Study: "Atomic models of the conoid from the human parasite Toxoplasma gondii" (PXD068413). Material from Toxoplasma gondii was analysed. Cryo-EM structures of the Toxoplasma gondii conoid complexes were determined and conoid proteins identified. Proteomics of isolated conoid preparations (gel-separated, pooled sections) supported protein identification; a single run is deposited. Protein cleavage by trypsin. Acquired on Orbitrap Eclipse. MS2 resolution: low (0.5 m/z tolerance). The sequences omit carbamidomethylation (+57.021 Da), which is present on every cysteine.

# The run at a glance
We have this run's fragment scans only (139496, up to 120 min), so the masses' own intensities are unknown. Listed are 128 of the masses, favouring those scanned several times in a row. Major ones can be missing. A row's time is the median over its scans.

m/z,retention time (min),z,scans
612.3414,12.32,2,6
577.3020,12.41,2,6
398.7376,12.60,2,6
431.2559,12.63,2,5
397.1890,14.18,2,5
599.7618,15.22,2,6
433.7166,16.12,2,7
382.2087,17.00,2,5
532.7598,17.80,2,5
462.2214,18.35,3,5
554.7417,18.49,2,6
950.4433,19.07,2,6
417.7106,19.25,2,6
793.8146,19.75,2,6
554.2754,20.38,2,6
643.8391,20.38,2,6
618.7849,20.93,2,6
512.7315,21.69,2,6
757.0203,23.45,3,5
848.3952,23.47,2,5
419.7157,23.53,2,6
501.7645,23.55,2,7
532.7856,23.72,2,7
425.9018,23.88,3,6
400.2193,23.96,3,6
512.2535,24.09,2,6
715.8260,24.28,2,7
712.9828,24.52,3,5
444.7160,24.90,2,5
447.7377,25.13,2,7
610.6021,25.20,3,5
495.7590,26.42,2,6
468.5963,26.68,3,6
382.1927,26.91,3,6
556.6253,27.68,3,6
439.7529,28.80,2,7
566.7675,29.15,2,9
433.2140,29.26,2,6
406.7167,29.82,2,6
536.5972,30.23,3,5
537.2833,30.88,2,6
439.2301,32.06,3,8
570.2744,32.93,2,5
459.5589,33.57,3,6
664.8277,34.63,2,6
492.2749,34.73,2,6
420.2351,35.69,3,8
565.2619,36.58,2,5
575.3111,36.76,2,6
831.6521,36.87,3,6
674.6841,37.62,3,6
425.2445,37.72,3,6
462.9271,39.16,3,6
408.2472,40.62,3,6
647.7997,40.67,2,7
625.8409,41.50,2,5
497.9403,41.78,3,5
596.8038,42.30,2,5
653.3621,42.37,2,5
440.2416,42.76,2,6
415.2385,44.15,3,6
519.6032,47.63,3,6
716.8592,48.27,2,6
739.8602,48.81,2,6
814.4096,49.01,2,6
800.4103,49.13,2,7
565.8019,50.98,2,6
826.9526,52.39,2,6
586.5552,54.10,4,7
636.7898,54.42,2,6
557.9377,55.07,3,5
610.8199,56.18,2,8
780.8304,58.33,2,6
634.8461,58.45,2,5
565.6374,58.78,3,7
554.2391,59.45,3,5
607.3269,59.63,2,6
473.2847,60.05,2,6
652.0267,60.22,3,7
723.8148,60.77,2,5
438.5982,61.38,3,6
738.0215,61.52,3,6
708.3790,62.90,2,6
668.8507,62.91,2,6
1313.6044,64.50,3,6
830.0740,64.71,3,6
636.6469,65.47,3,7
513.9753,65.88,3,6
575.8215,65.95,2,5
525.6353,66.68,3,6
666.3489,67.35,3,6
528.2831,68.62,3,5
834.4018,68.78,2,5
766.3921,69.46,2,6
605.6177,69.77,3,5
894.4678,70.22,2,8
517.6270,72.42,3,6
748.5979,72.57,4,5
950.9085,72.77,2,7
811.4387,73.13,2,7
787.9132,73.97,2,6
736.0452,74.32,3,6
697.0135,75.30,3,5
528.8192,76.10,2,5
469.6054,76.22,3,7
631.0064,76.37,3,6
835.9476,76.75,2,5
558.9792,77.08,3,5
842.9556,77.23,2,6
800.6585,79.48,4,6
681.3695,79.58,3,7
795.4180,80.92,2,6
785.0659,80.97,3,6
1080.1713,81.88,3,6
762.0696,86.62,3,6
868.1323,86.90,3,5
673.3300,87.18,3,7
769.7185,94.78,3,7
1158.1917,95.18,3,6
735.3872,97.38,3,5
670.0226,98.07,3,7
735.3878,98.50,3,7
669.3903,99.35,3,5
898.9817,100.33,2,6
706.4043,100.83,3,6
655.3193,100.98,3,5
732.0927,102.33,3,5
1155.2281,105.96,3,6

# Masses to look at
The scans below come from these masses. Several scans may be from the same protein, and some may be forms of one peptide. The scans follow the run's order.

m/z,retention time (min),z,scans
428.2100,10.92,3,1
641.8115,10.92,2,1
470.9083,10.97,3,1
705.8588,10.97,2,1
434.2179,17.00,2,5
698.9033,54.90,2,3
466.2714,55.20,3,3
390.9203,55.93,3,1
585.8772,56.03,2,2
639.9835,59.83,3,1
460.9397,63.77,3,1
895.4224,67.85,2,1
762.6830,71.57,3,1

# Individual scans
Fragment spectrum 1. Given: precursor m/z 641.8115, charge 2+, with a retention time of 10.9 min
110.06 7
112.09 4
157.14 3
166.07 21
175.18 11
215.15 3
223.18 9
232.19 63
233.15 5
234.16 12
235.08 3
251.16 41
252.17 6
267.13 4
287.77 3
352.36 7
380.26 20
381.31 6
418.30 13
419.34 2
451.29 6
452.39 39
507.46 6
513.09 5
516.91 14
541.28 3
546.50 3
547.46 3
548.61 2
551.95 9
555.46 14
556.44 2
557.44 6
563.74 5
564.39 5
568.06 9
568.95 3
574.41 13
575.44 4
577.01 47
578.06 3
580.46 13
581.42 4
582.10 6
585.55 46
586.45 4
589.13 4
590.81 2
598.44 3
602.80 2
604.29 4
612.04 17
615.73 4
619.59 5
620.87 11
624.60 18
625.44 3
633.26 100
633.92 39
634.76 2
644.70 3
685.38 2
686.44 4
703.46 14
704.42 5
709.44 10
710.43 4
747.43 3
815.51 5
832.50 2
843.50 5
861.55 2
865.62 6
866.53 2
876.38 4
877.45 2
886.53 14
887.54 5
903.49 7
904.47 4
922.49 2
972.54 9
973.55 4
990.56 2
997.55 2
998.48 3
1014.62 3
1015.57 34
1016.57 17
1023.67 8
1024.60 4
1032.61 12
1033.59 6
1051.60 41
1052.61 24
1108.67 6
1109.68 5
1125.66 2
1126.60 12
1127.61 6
Shortlist:
1) IHEAEERGEGR - 0.99
Matched peaks:
y1: 175.18
a2: 223.18
y2: 232.19
b2: 251.16
y5++: 287.77
b3: 380.26
b3 13C: 381.31
y4: 418.30
y4 13C: 419.34
b4: 451.29
y8++: 452.39
y9++: 516.91
y5-NH3: 557.44
y5: 574.41
y5 13C: 575.44
b5: 580.46
b5 13C: 581.42
y10++: 585.55
p-H2O++: 633.26
y6-H2O: 685.38
y6-NH3: 686.44
y6: 703.46
y6 13C: 704.42
b6: 709.44
b6 13C: 710.43
y7-NH3: 815.51
y7: 832.50
b7: 865.62
b7 13C: 866.53
y8-NH3: 886.53
y8-NH3 13C: 887.54
y8: 903.49
b8: 922.49
y9-H2O: 1014.62
y9-NH3: 1015.57
y9-NH3 13C: 1016.57
y9: 1032.61
b9: 1051.60
b9 13C: 1052.61
b10: 1108.67
b10 13C: 1109.68

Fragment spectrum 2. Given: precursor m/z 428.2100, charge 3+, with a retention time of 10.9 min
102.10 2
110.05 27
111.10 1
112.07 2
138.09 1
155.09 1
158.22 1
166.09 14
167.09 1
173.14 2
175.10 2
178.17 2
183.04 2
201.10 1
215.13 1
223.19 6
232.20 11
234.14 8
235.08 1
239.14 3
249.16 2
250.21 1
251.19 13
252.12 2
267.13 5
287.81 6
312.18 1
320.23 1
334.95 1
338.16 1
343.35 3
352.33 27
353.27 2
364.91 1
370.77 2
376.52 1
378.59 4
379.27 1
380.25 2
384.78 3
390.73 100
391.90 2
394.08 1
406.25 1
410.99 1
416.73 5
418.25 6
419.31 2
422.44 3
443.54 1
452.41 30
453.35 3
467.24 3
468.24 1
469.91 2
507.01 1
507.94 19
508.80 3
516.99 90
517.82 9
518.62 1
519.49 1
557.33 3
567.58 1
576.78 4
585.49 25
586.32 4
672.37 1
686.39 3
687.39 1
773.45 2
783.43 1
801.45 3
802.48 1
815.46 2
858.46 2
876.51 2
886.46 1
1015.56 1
The same neutral mass as scan 1, at another charge and at about the same time. Shared peaks include scan 1's b3, y1, y2, y4, y5++, y8++, y9++ and y10++.
Shortlist:
1) IHEAEERGEGR - 0.99
Matched peaks:
imm(H): 110.05
y1: 175.10
a2: 223.19
y2: 232.20
b2: 251.19
y5++: 287.81
y6++ or a3: 352.33
b3: 380.25
y10+++: 390.73
y7++: 416.73
y4: 418.25
y4 13C: 419.31
p-H2O+++: 422.44
y8++: 452.41
y9-H2O++: 507.94
y9++: 516.99
y5-NH3: 557.33
y10++: 585.49
y6-NH3: 686.39
y6-NH3 13C: 687.39

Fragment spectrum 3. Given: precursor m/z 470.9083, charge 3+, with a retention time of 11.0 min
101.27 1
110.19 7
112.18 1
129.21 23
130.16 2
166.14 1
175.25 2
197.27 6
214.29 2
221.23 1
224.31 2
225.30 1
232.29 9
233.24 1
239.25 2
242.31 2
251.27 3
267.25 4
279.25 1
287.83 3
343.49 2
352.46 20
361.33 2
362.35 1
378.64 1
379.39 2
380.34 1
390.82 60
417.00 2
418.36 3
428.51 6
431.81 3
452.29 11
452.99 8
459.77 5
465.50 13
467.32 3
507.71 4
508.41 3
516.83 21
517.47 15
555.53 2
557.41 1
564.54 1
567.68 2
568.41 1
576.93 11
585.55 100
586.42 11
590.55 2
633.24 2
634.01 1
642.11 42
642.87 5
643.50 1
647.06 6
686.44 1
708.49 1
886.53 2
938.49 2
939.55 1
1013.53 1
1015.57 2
Against scan 1, this peptide measures about 128.09 Da heavier. Recurring here: scan 1's y2, y4, y5++, y8++ and y10++. Shifted by that mass: scan 1's b3 to 508.41 (b4 here).
Shortlist:
1) KIHEAEERGEGR - 0.99
Matched peaks:
imm(H): 110.19
b2-H2O: 224.31
y2: 232.29
y5++: 287.83
y6++: 352.46
y10+++: 390.82
y4: 418.36
y11+++: 428.51
y8++: 452.29
b4: 508.41
y9++ or b9-H2O++: 516.83
y10++: 585.55
y11++: 642.11
y9-NH3: 1015.57

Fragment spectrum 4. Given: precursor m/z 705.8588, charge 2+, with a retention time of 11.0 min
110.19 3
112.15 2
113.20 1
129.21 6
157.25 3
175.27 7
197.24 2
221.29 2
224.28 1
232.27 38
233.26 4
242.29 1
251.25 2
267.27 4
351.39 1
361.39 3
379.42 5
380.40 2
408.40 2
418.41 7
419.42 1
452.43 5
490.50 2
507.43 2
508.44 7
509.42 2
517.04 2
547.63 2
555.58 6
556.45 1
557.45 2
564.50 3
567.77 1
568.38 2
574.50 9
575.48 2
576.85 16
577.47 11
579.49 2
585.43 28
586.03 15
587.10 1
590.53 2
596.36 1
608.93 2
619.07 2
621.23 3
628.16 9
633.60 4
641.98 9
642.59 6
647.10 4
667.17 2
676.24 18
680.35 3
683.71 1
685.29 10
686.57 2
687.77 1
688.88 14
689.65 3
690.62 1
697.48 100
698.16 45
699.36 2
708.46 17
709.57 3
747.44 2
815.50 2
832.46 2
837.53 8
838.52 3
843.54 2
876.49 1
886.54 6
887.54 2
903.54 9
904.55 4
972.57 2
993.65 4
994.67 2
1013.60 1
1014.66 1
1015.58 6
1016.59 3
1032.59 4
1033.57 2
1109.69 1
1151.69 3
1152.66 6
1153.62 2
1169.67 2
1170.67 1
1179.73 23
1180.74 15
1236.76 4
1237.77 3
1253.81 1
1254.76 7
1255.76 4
The same neutral mass as scan 3, at another charge and at about the same time. Shared peaks include scan 3's b4, y2, y4, y8++, y10++ and y11++.
Shortlist:
1) KIHEAEERGEGR - 0.99
Matched peaks:
imm(H): 110.19
y1-H2O: 157.25
y1: 175.27
y2: 232.27
b3: 379.42
y4: 418.41
y4 13C: 419.42
y8++: 452.43
b4: 508.44
b4 13C: 509.42
y5: 574.50
y5 13C: 575.48
y10++: 585.43
y11++: 641.98
b6: 708.46
b6 13C: 709.57
y7-NH3: 815.50
b7: 837.53
b7 13C: 838.52
y8-NH3: 886.54
y8-NH3 13C: 887.54
y8: 903.54
y8 13C: 904.55
b8: 993.65
b8 13C: 994.67
y9-NH3: 1015.58
y9-NH3 13C: 1016.59
y10-NH3: 1152.66
y10-NH3 13C: 1153.62
y10: 1169.67
y10 13C: 1170.67
b10: 1179.73
b10 13C: 1180.74
b11: 1236.76
b11 13C: 1237.77

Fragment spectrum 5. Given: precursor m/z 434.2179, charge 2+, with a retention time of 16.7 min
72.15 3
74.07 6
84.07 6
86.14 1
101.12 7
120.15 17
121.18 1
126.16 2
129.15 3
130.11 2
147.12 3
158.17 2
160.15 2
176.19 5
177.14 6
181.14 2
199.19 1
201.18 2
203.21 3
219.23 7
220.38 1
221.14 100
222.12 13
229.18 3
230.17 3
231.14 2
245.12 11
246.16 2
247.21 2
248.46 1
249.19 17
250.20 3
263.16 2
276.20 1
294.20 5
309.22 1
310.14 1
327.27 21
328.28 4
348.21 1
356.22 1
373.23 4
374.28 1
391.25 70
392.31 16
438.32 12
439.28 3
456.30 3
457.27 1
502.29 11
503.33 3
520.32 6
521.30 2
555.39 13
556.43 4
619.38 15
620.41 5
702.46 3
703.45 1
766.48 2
Shortlist:
1) TFVEPM[+15.9949]K - 0.99
Matched peaks:
imm(V): 72.15
a1: 74.07
imm(F): 120.15
y1-H2O: 129.15
y1: 147.12
a2: 221.14
b2: 249.19
y2: 294.20
y3-H2O: 373.23
y3: 391.25
y3 13C: 392.31
y4-H2O: 502.29
y4: 520.32
y4 13C: 521.30
y5: 619.38
y5 13C: 620.41

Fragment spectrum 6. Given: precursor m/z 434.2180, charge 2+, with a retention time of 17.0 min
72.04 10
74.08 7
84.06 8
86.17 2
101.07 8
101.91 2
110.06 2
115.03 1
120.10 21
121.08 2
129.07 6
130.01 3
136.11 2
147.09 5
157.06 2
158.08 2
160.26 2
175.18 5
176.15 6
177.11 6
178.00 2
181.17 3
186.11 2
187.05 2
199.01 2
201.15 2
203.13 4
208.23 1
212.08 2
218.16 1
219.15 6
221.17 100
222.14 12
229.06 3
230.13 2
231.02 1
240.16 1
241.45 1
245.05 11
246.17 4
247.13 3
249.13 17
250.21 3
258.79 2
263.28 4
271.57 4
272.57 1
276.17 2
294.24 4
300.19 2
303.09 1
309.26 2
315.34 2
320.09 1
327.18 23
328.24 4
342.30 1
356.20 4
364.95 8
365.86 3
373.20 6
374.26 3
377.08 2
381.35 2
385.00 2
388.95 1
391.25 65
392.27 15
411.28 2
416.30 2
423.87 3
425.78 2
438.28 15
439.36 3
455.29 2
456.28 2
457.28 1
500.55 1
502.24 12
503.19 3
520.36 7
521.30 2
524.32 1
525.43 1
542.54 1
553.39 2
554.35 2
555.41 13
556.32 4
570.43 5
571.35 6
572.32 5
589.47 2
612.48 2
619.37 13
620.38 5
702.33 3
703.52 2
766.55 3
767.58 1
The same precursor as scan 5 and at about the same time. Recurring here: scan 5's b2, y1, y2, y3, y4 and y5.
Shortlist:
1) TFVEPM[+15.9949]K - 0.99
Matched peaks:
imm(V): 72.04
a1: 74.08
imm(F): 120.10
y1: 147.09
a2: 221.17
b2: 249.13
y2: 294.24
y3-H2O: 373.20
y3: 391.25
y3 13C: 392.27
y4-H2O: 502.24
y4: 520.36
y4 13C: 521.30
y5: 619.37
y5 13C: 620.38
y6: 766.55
y6 13C: 767.58

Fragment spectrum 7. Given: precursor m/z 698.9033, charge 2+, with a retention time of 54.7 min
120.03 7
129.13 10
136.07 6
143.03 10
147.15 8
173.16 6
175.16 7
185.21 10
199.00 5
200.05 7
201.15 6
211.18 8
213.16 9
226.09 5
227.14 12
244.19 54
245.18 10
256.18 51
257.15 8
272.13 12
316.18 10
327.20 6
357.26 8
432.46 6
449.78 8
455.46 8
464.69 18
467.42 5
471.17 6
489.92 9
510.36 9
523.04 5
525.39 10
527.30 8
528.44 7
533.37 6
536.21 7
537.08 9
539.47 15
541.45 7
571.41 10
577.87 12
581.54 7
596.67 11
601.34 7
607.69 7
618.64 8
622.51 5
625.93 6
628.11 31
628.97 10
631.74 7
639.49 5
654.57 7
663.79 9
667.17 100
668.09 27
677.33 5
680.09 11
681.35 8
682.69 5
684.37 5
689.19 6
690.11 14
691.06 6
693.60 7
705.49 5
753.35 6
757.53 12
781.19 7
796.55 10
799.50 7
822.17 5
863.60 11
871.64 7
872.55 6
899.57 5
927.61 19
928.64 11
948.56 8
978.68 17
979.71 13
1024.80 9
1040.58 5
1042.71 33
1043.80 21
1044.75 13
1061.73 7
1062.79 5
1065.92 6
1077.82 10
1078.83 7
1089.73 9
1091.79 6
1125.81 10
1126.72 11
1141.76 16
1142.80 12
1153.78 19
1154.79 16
Shortlist:
1) AALVDGIRPM[+15.9949]LPK - 0.99
Matched peaks:
y1-H2O: 129.13
b2: 143.03
y1: 147.15
y2-NH3: 227.14
y2: 244.19
b3: 256.18
y3: 357.26
y8++: 464.69
b6: 527.30
y10++: 571.41
y5: 601.34
b7-H2O: 622.51
y11++: 628.11
y12++: 663.79
p-H2O++: 690.11
y6: 757.53
b8: 796.55
y8: 927.61
y8 13C: 928.64
b10: 1040.58
y9: 1042.71
y9 13C: 1043.80
y10: 1141.76
y10 13C: 1142.80
b11: 1153.78
b11 13C: 1154.79

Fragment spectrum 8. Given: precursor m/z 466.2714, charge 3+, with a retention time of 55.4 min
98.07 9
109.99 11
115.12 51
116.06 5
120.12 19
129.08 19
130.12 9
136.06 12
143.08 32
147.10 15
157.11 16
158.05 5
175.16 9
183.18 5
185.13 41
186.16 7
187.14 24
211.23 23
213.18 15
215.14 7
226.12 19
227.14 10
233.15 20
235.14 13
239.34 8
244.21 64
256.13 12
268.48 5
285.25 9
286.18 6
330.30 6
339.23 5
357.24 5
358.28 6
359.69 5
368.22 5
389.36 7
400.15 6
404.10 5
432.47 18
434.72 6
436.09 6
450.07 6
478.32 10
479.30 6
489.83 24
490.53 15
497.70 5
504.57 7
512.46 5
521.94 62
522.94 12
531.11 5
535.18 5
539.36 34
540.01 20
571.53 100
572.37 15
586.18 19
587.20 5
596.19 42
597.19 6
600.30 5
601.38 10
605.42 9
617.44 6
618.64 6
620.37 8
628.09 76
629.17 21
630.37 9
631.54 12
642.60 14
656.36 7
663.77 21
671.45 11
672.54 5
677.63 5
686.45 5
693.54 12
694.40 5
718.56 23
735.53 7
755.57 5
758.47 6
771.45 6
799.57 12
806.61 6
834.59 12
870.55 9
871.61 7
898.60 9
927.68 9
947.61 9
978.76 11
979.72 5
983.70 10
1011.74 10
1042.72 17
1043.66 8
Same neutral mass as scan 7, in a different charge state. Shared peaks include that scan's y2, y3, y5, y8, y9, y10++, y11++ and y12++.
Shortlist:
1) AALVDGIRPM[+15.9949]LPK - 0.99
Matched peaks:
a2: 115.12
b2: 143.08
y1: 147.10
y2-H2O: 226.12
y2: 244.21
b3: 256.13
y3-H2O: 339.23
y3: 357.24
y7++: 436.09
y9++: 521.94
y10++: 571.53
y5: 601.38
y11++: 628.09
y12++: 663.77
y7: 870.55
y8: 927.68
y9: 1042.72
y9 13C: 1043.66

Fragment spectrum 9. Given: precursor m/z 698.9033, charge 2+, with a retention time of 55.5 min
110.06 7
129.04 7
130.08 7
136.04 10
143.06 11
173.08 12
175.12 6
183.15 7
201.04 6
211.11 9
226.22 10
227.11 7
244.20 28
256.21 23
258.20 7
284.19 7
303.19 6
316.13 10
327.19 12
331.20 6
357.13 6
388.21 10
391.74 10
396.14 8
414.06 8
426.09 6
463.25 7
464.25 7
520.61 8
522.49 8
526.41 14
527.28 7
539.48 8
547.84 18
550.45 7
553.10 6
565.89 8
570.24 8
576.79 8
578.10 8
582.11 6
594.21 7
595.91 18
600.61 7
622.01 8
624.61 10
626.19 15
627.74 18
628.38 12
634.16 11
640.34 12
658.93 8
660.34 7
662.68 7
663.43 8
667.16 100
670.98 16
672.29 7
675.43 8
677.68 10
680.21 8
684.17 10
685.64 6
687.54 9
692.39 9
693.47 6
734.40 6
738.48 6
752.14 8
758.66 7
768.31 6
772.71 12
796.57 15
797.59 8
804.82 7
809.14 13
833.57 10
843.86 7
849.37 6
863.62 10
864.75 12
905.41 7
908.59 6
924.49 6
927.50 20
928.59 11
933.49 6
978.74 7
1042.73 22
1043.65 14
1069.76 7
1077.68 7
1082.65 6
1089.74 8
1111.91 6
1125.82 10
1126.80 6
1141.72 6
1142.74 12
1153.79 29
Same precursor as scan 7. Recurring here: scan 7's b3, b8, b11, y2, y8, y9, y10 and y12++.
Shortlist:
1) AALVDGIRPM[+15.9949]LPK - 0.99
Matched peaks:
y1-H2O: 129.04
y1-NH3: 130.08
b2: 143.06
y2-H2O: 226.22
y2: 244.20
b3: 256.21
a4: 327.19
b7: 640.34
y12++: 663.43
b8: 796.57
b8 13C: 797.59
y8: 927.50
y8 13C: 928.59
y9: 1042.73
y9 13C: 1043.65
y10: 1141.72
b11: 1153.79

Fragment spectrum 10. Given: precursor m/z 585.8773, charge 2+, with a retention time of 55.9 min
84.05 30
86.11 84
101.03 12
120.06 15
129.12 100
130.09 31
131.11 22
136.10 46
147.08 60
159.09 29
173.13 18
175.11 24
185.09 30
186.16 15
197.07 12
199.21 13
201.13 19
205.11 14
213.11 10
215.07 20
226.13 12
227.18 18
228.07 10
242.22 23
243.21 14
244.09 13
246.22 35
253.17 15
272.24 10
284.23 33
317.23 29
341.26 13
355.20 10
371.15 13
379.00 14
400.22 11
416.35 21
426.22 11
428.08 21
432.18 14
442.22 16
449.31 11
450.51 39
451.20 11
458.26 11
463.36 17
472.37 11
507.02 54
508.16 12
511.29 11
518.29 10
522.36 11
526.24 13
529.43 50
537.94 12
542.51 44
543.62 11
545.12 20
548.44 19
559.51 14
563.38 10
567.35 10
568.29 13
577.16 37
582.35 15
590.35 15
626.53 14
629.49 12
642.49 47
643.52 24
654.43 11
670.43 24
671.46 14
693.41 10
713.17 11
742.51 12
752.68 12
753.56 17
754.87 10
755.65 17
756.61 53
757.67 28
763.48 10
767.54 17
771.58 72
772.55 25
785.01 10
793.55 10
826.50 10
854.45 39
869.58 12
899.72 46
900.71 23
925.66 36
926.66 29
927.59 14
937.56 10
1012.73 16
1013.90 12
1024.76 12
Shortlist:
1) SALKEILVAVK - 0.99
Matched peaks:
imm(L/I): 86.11
y1-H2O: 129.12
y1: 147.08
b2: 159.09
y2: 246.22
b3: 272.24
y3: 317.23
b4: 400.22
y4: 416.35
y8++: 450.51
y9++: 507.02
b5-H2O: 511.29
y5: 529.43
y10++: 542.51
p-H2O++: 577.16
y6: 642.49
y6 13C: 643.52
y7-H2O: 753.56
y7: 771.58
y7 13C: 772.55
b8: 854.45
y8: 899.72
y8 13C: 900.71
b9: 925.66
y9: 1012.73
y9 13C: 1013.90
b10: 1024.76

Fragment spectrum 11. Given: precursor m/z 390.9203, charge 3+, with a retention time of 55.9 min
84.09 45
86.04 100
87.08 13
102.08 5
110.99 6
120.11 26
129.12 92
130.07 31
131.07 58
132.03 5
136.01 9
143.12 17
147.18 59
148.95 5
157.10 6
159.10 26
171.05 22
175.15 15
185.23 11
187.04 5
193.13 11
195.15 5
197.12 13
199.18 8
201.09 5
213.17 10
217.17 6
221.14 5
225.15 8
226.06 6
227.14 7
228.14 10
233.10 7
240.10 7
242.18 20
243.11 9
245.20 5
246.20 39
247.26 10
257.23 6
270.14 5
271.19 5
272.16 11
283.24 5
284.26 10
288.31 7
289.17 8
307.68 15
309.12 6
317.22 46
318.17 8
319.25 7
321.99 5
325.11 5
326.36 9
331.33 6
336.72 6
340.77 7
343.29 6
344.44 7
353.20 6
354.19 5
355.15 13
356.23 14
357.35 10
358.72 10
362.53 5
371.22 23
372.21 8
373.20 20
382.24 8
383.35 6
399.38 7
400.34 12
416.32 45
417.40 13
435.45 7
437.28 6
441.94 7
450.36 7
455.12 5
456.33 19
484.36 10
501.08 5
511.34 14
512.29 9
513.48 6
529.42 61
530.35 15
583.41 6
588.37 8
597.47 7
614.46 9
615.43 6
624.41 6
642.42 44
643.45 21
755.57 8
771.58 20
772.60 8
The same neutral mass as scan 10, in a different charge state and at about the same time. The peaks in common include scan 10's b4, y1, y2, y3, y4, y5, y7 and y8++.
Shortlist:
1) SALKEILVAVK - 0.99
Matched peaks:
imm(L/I): 86.04
y1-H2O: 129.12
a2: 131.07
y1: 147.18
b2: 159.10
y2: 246.20
b3: 272.16
y3: 317.22
b4-H2O: 382.24
b4: 400.34
y4: 416.32
y4 13C: 417.40
y8++: 450.36
b5-H2O: 511.34
y5: 529.42
y5 13C: 530.35
b6 or y6: 642.42
b7: 755.57
y7: 771.58
y7 13C: 772.60

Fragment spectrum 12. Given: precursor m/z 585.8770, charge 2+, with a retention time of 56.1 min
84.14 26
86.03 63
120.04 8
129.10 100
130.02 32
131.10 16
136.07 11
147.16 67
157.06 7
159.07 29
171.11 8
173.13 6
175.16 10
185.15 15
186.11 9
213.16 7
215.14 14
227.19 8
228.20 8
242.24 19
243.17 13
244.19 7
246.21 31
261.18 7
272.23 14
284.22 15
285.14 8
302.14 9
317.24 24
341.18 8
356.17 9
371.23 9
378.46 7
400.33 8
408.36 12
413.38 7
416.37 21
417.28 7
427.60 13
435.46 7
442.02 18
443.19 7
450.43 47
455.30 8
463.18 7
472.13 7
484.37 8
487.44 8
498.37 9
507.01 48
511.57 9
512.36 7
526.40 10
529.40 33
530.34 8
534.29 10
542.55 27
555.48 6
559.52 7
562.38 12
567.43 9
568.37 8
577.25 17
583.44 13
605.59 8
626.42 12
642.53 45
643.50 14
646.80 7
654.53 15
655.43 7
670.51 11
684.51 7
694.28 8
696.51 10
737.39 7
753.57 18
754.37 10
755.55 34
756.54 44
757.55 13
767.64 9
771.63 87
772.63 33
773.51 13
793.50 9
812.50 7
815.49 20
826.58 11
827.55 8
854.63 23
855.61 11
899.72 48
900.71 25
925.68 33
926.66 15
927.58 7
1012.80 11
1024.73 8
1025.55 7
Same neutral mass as scan 11, in a different charge state and at about the same time. Recurring here: scan 11's b4, b7, y1, y2, y3, y4, y7 and y8++.
Shortlist:
1) SALKEILVAVK - 0.99
Matched peaks:
imm(L/I): 86.03
y1-H2O: 129.10
y1: 147.16
b2: 159.07
y2: 246.21
b3: 272.23
y3: 317.24
b4: 400.33
y4: 416.37
y4 13C: 417.28
y8++: 450.43
y9++: 507.01
y5 or b5: 529.40
y10++: 542.55
y6: 642.53
y6 13C: 643.50
y7-H2O: 753.57
y7-H2O 13C: 754.37
b7: 755.55
y7: 771.63
y7 13C: 772.63
b8: 854.63
b8 13C: 855.61
y8: 899.72
y8 13C: 900.71
b9: 925.68
b9 13C: 926.66
y9: 1012.80
b10: 1024.73

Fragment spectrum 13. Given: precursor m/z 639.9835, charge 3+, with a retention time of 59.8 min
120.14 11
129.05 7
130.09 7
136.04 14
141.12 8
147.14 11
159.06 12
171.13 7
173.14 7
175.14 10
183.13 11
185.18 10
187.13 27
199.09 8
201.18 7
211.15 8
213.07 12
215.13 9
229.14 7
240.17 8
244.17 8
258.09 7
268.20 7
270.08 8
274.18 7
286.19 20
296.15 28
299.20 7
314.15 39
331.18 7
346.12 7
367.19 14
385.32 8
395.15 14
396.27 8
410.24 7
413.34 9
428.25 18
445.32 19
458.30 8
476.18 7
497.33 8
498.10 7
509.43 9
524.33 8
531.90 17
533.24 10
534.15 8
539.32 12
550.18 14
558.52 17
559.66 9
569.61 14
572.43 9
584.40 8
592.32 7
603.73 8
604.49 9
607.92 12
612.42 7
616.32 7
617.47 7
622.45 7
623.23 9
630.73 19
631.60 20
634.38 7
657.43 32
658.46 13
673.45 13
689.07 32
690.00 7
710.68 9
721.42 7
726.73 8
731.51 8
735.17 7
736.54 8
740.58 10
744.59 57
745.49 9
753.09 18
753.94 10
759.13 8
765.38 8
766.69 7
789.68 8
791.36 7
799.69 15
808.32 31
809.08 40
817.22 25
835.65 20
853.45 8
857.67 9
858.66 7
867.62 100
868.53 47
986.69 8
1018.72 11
Shortlist:
1) GEVQQTCEELADLAARK - 0.99
Matched peaks:
y1: 147.14
a2: 159.06
b2: 187.13
b3-H2O: 268.20
b3: 286.19
y4: 445.32
b5-H2O: 524.33
y5 or y10++: 558.52
b11++: 623.23
y6: 673.45
y12++: 689.07
y7: 744.59
y7 13C: 745.49
y13++: 753.09
b15++: 808.32
y14++: 817.22
y8 or y15-H2O++: 857.67
y9: 986.69

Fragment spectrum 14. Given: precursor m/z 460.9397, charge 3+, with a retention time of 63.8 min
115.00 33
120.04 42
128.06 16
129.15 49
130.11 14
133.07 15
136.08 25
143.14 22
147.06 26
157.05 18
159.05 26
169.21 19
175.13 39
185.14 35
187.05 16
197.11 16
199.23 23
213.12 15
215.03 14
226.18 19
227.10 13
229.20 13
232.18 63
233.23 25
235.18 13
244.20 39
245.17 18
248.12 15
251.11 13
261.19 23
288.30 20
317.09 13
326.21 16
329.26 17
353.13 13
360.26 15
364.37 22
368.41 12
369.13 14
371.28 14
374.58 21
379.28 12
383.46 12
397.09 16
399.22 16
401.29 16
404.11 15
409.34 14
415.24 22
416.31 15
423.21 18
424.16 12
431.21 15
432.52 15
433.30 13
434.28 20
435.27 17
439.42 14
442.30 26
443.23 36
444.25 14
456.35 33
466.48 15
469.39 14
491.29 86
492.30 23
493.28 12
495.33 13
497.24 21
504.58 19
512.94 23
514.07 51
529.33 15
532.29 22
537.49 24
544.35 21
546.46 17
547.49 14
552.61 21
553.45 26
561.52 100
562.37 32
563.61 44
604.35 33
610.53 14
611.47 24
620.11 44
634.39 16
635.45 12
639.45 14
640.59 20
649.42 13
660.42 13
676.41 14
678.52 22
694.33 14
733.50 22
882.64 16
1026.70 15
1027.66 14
Relative to scan 7, this peptide measures about 15.99 Da lighter. Recurring here: that scan's b2, y1 and y2. Moved by the same mass, divided by the ion's charge: scan 7's y8++ to 456.35, y9 to 1026.70, y10++ to 563.61, y11++ to 620.11.
Shortlist:
1) AALVDGIRPMLPK - 0.99
Matched peaks:
a2: 115.00
y1-H2O: 129.15
b2: 143.14
y1: 147.06
y2: 244.20
y6++: 371.28
y8++: 456.35
b10++: 512.94
y9++: 514.07
y10++: 563.61
y11++: 620.11
y9: 1026.70

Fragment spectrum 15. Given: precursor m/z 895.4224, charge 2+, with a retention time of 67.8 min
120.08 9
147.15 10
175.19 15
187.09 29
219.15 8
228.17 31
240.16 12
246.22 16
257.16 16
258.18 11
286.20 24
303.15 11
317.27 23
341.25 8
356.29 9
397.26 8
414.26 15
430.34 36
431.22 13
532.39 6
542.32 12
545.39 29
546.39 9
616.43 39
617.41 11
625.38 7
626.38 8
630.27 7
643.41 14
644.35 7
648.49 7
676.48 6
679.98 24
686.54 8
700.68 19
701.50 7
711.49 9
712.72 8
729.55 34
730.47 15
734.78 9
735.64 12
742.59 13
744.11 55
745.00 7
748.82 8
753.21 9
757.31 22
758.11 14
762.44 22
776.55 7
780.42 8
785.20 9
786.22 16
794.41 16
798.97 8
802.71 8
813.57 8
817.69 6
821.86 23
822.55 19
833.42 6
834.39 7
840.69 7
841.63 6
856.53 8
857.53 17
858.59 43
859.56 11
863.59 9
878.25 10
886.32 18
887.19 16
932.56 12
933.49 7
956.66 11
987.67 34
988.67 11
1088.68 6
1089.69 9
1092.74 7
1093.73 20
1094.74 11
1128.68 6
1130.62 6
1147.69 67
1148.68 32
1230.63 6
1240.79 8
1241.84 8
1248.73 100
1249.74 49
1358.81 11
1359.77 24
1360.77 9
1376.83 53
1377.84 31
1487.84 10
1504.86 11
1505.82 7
Relative to scan 13, the neutral mass is about 128.10 Da lighter. Shared peaks include scan 13's b2 and b3. Moved by the same mass, divided by the ion's charge: that scan's y4 to 317.27 (y3 here), y6 to 545.39 (y5 here), y7 to 616.43 (y6 here), y9 to 858.59 (y8 here), y14++ to 753.21 (y13++ here).
Shortlist:
1) GEVQQTCEELADLAAR - 0.99
Matched peaks:
y1: 175.19
b2: 187.09
y2-H2O: 228.17
y2: 246.22
b3: 286.20
y3: 317.27
b4-NH3: 397.26
b4: 414.26
y4: 430.34
y4 13C: 431.22
b5: 542.32
y5: 545.39
y5 13C: 546.39
y6: 616.43
y6 13C: 617.41
b6-H2O: 625.38
b6-NH3: 626.38
b6: 643.41
b6 13C: 644.35
y7-H2O: 711.49
y7: 729.55
y7 13C: 730.47
y13-H2O++: 744.11
y13++: 753.21
y14++: 802.71
y8-H2O: 840.69
y8: 858.59
y8 13C: 859.56
b8: 932.56
b8 13C: 933.49
y9: 987.67
y9 13C: 988.67
y10-NH3: 1130.62
y10: 1147.69
y10 13C: 1148.68
y11-H2O: 1230.63
y11: 1248.73
y11 13C: 1249.74
y12: 1376.83
y12 13C: 1377.84
y13: 1504.86
y13 13C: 1505.82

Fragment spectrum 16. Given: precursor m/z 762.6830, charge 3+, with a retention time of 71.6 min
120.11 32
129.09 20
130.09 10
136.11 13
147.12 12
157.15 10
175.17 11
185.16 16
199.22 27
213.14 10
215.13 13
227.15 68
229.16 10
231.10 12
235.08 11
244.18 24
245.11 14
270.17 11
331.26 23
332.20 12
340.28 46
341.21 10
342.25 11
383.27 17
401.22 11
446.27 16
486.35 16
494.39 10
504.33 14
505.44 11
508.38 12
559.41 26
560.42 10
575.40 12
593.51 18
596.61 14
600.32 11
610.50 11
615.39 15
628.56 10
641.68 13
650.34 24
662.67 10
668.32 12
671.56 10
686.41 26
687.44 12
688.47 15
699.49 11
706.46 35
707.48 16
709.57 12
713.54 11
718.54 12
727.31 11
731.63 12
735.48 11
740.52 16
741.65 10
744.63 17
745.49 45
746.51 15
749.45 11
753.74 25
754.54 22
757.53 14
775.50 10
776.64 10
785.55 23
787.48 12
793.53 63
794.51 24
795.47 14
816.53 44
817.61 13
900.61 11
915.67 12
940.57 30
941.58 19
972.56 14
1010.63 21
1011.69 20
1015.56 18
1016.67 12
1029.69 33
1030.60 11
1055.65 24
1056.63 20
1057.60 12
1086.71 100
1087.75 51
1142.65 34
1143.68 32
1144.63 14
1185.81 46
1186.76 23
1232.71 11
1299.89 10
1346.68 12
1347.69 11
Shortlist:
1) LDKEEAVDDESDFSFLDSPK - 0.99
Matched peaks:
imm(F): 120.11
y1: 147.12
b2: 229.16
y2: 244.18
y3: 331.26
b3-NH3: 340.28
y4: 446.27
b4: 486.35
b9++: 508.38
y5: 559.41
y5 13C: 560.42
b5: 615.39
b6: 686.41
b6 13C: 687.44
y6-H2O: 688.47
y6: 706.46
y6 13C: 707.48
y7-H2O: 775.50
b7: 785.55
y7: 793.53
y7 13C: 794.51
b8: 900.61
y8: 940.57
y8 13C: 941.58
b9: 1015.56
b9 13C: 1016.67
y18++: 1029.69
y9: 1055.65
y9 13C: 1056.63
y10: 1142.65
b12: 1346.68
b12 13C: 1347.69

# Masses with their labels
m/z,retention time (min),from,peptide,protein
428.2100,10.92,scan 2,IHEAEERGEGR,MIC11
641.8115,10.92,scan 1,IHEAEERGEGR,MIC11
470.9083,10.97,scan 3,KIHEAEERGEGR,MIC11
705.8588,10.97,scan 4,KIHEAEERGEGR,MIC11
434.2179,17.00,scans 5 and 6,TFVEPM[+15.9949]K,MIC11
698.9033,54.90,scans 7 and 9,AALVDGIRPM[+15.9949]LPK,MIC11
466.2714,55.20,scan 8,AALVDGIRPM[+15.9949]LPK,MIC11
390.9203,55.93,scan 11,SALKEILVAVK,MIC11
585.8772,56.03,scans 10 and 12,SALKEILVAVK,MIC11
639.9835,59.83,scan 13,GEVQQTCEELADLAARK,MIC11
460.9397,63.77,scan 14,AALVDGIRPMLPK,MIC11
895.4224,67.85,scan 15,GEVQQTCEELADLAAR,MIC11
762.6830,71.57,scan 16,LDKEEAVDDESDFSFLDSPK,MIC11

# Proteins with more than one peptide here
- Scans 1, 2, 3, 4, 5, 6, 7, 8, 9, 10, 11, 12, 13, 14, 15 and 16: 8 peptides of Microneme protein MIC11 (MIC11, A0A125YJF8). These scans cover residues 73-131 and 162-181 of its 204 residues.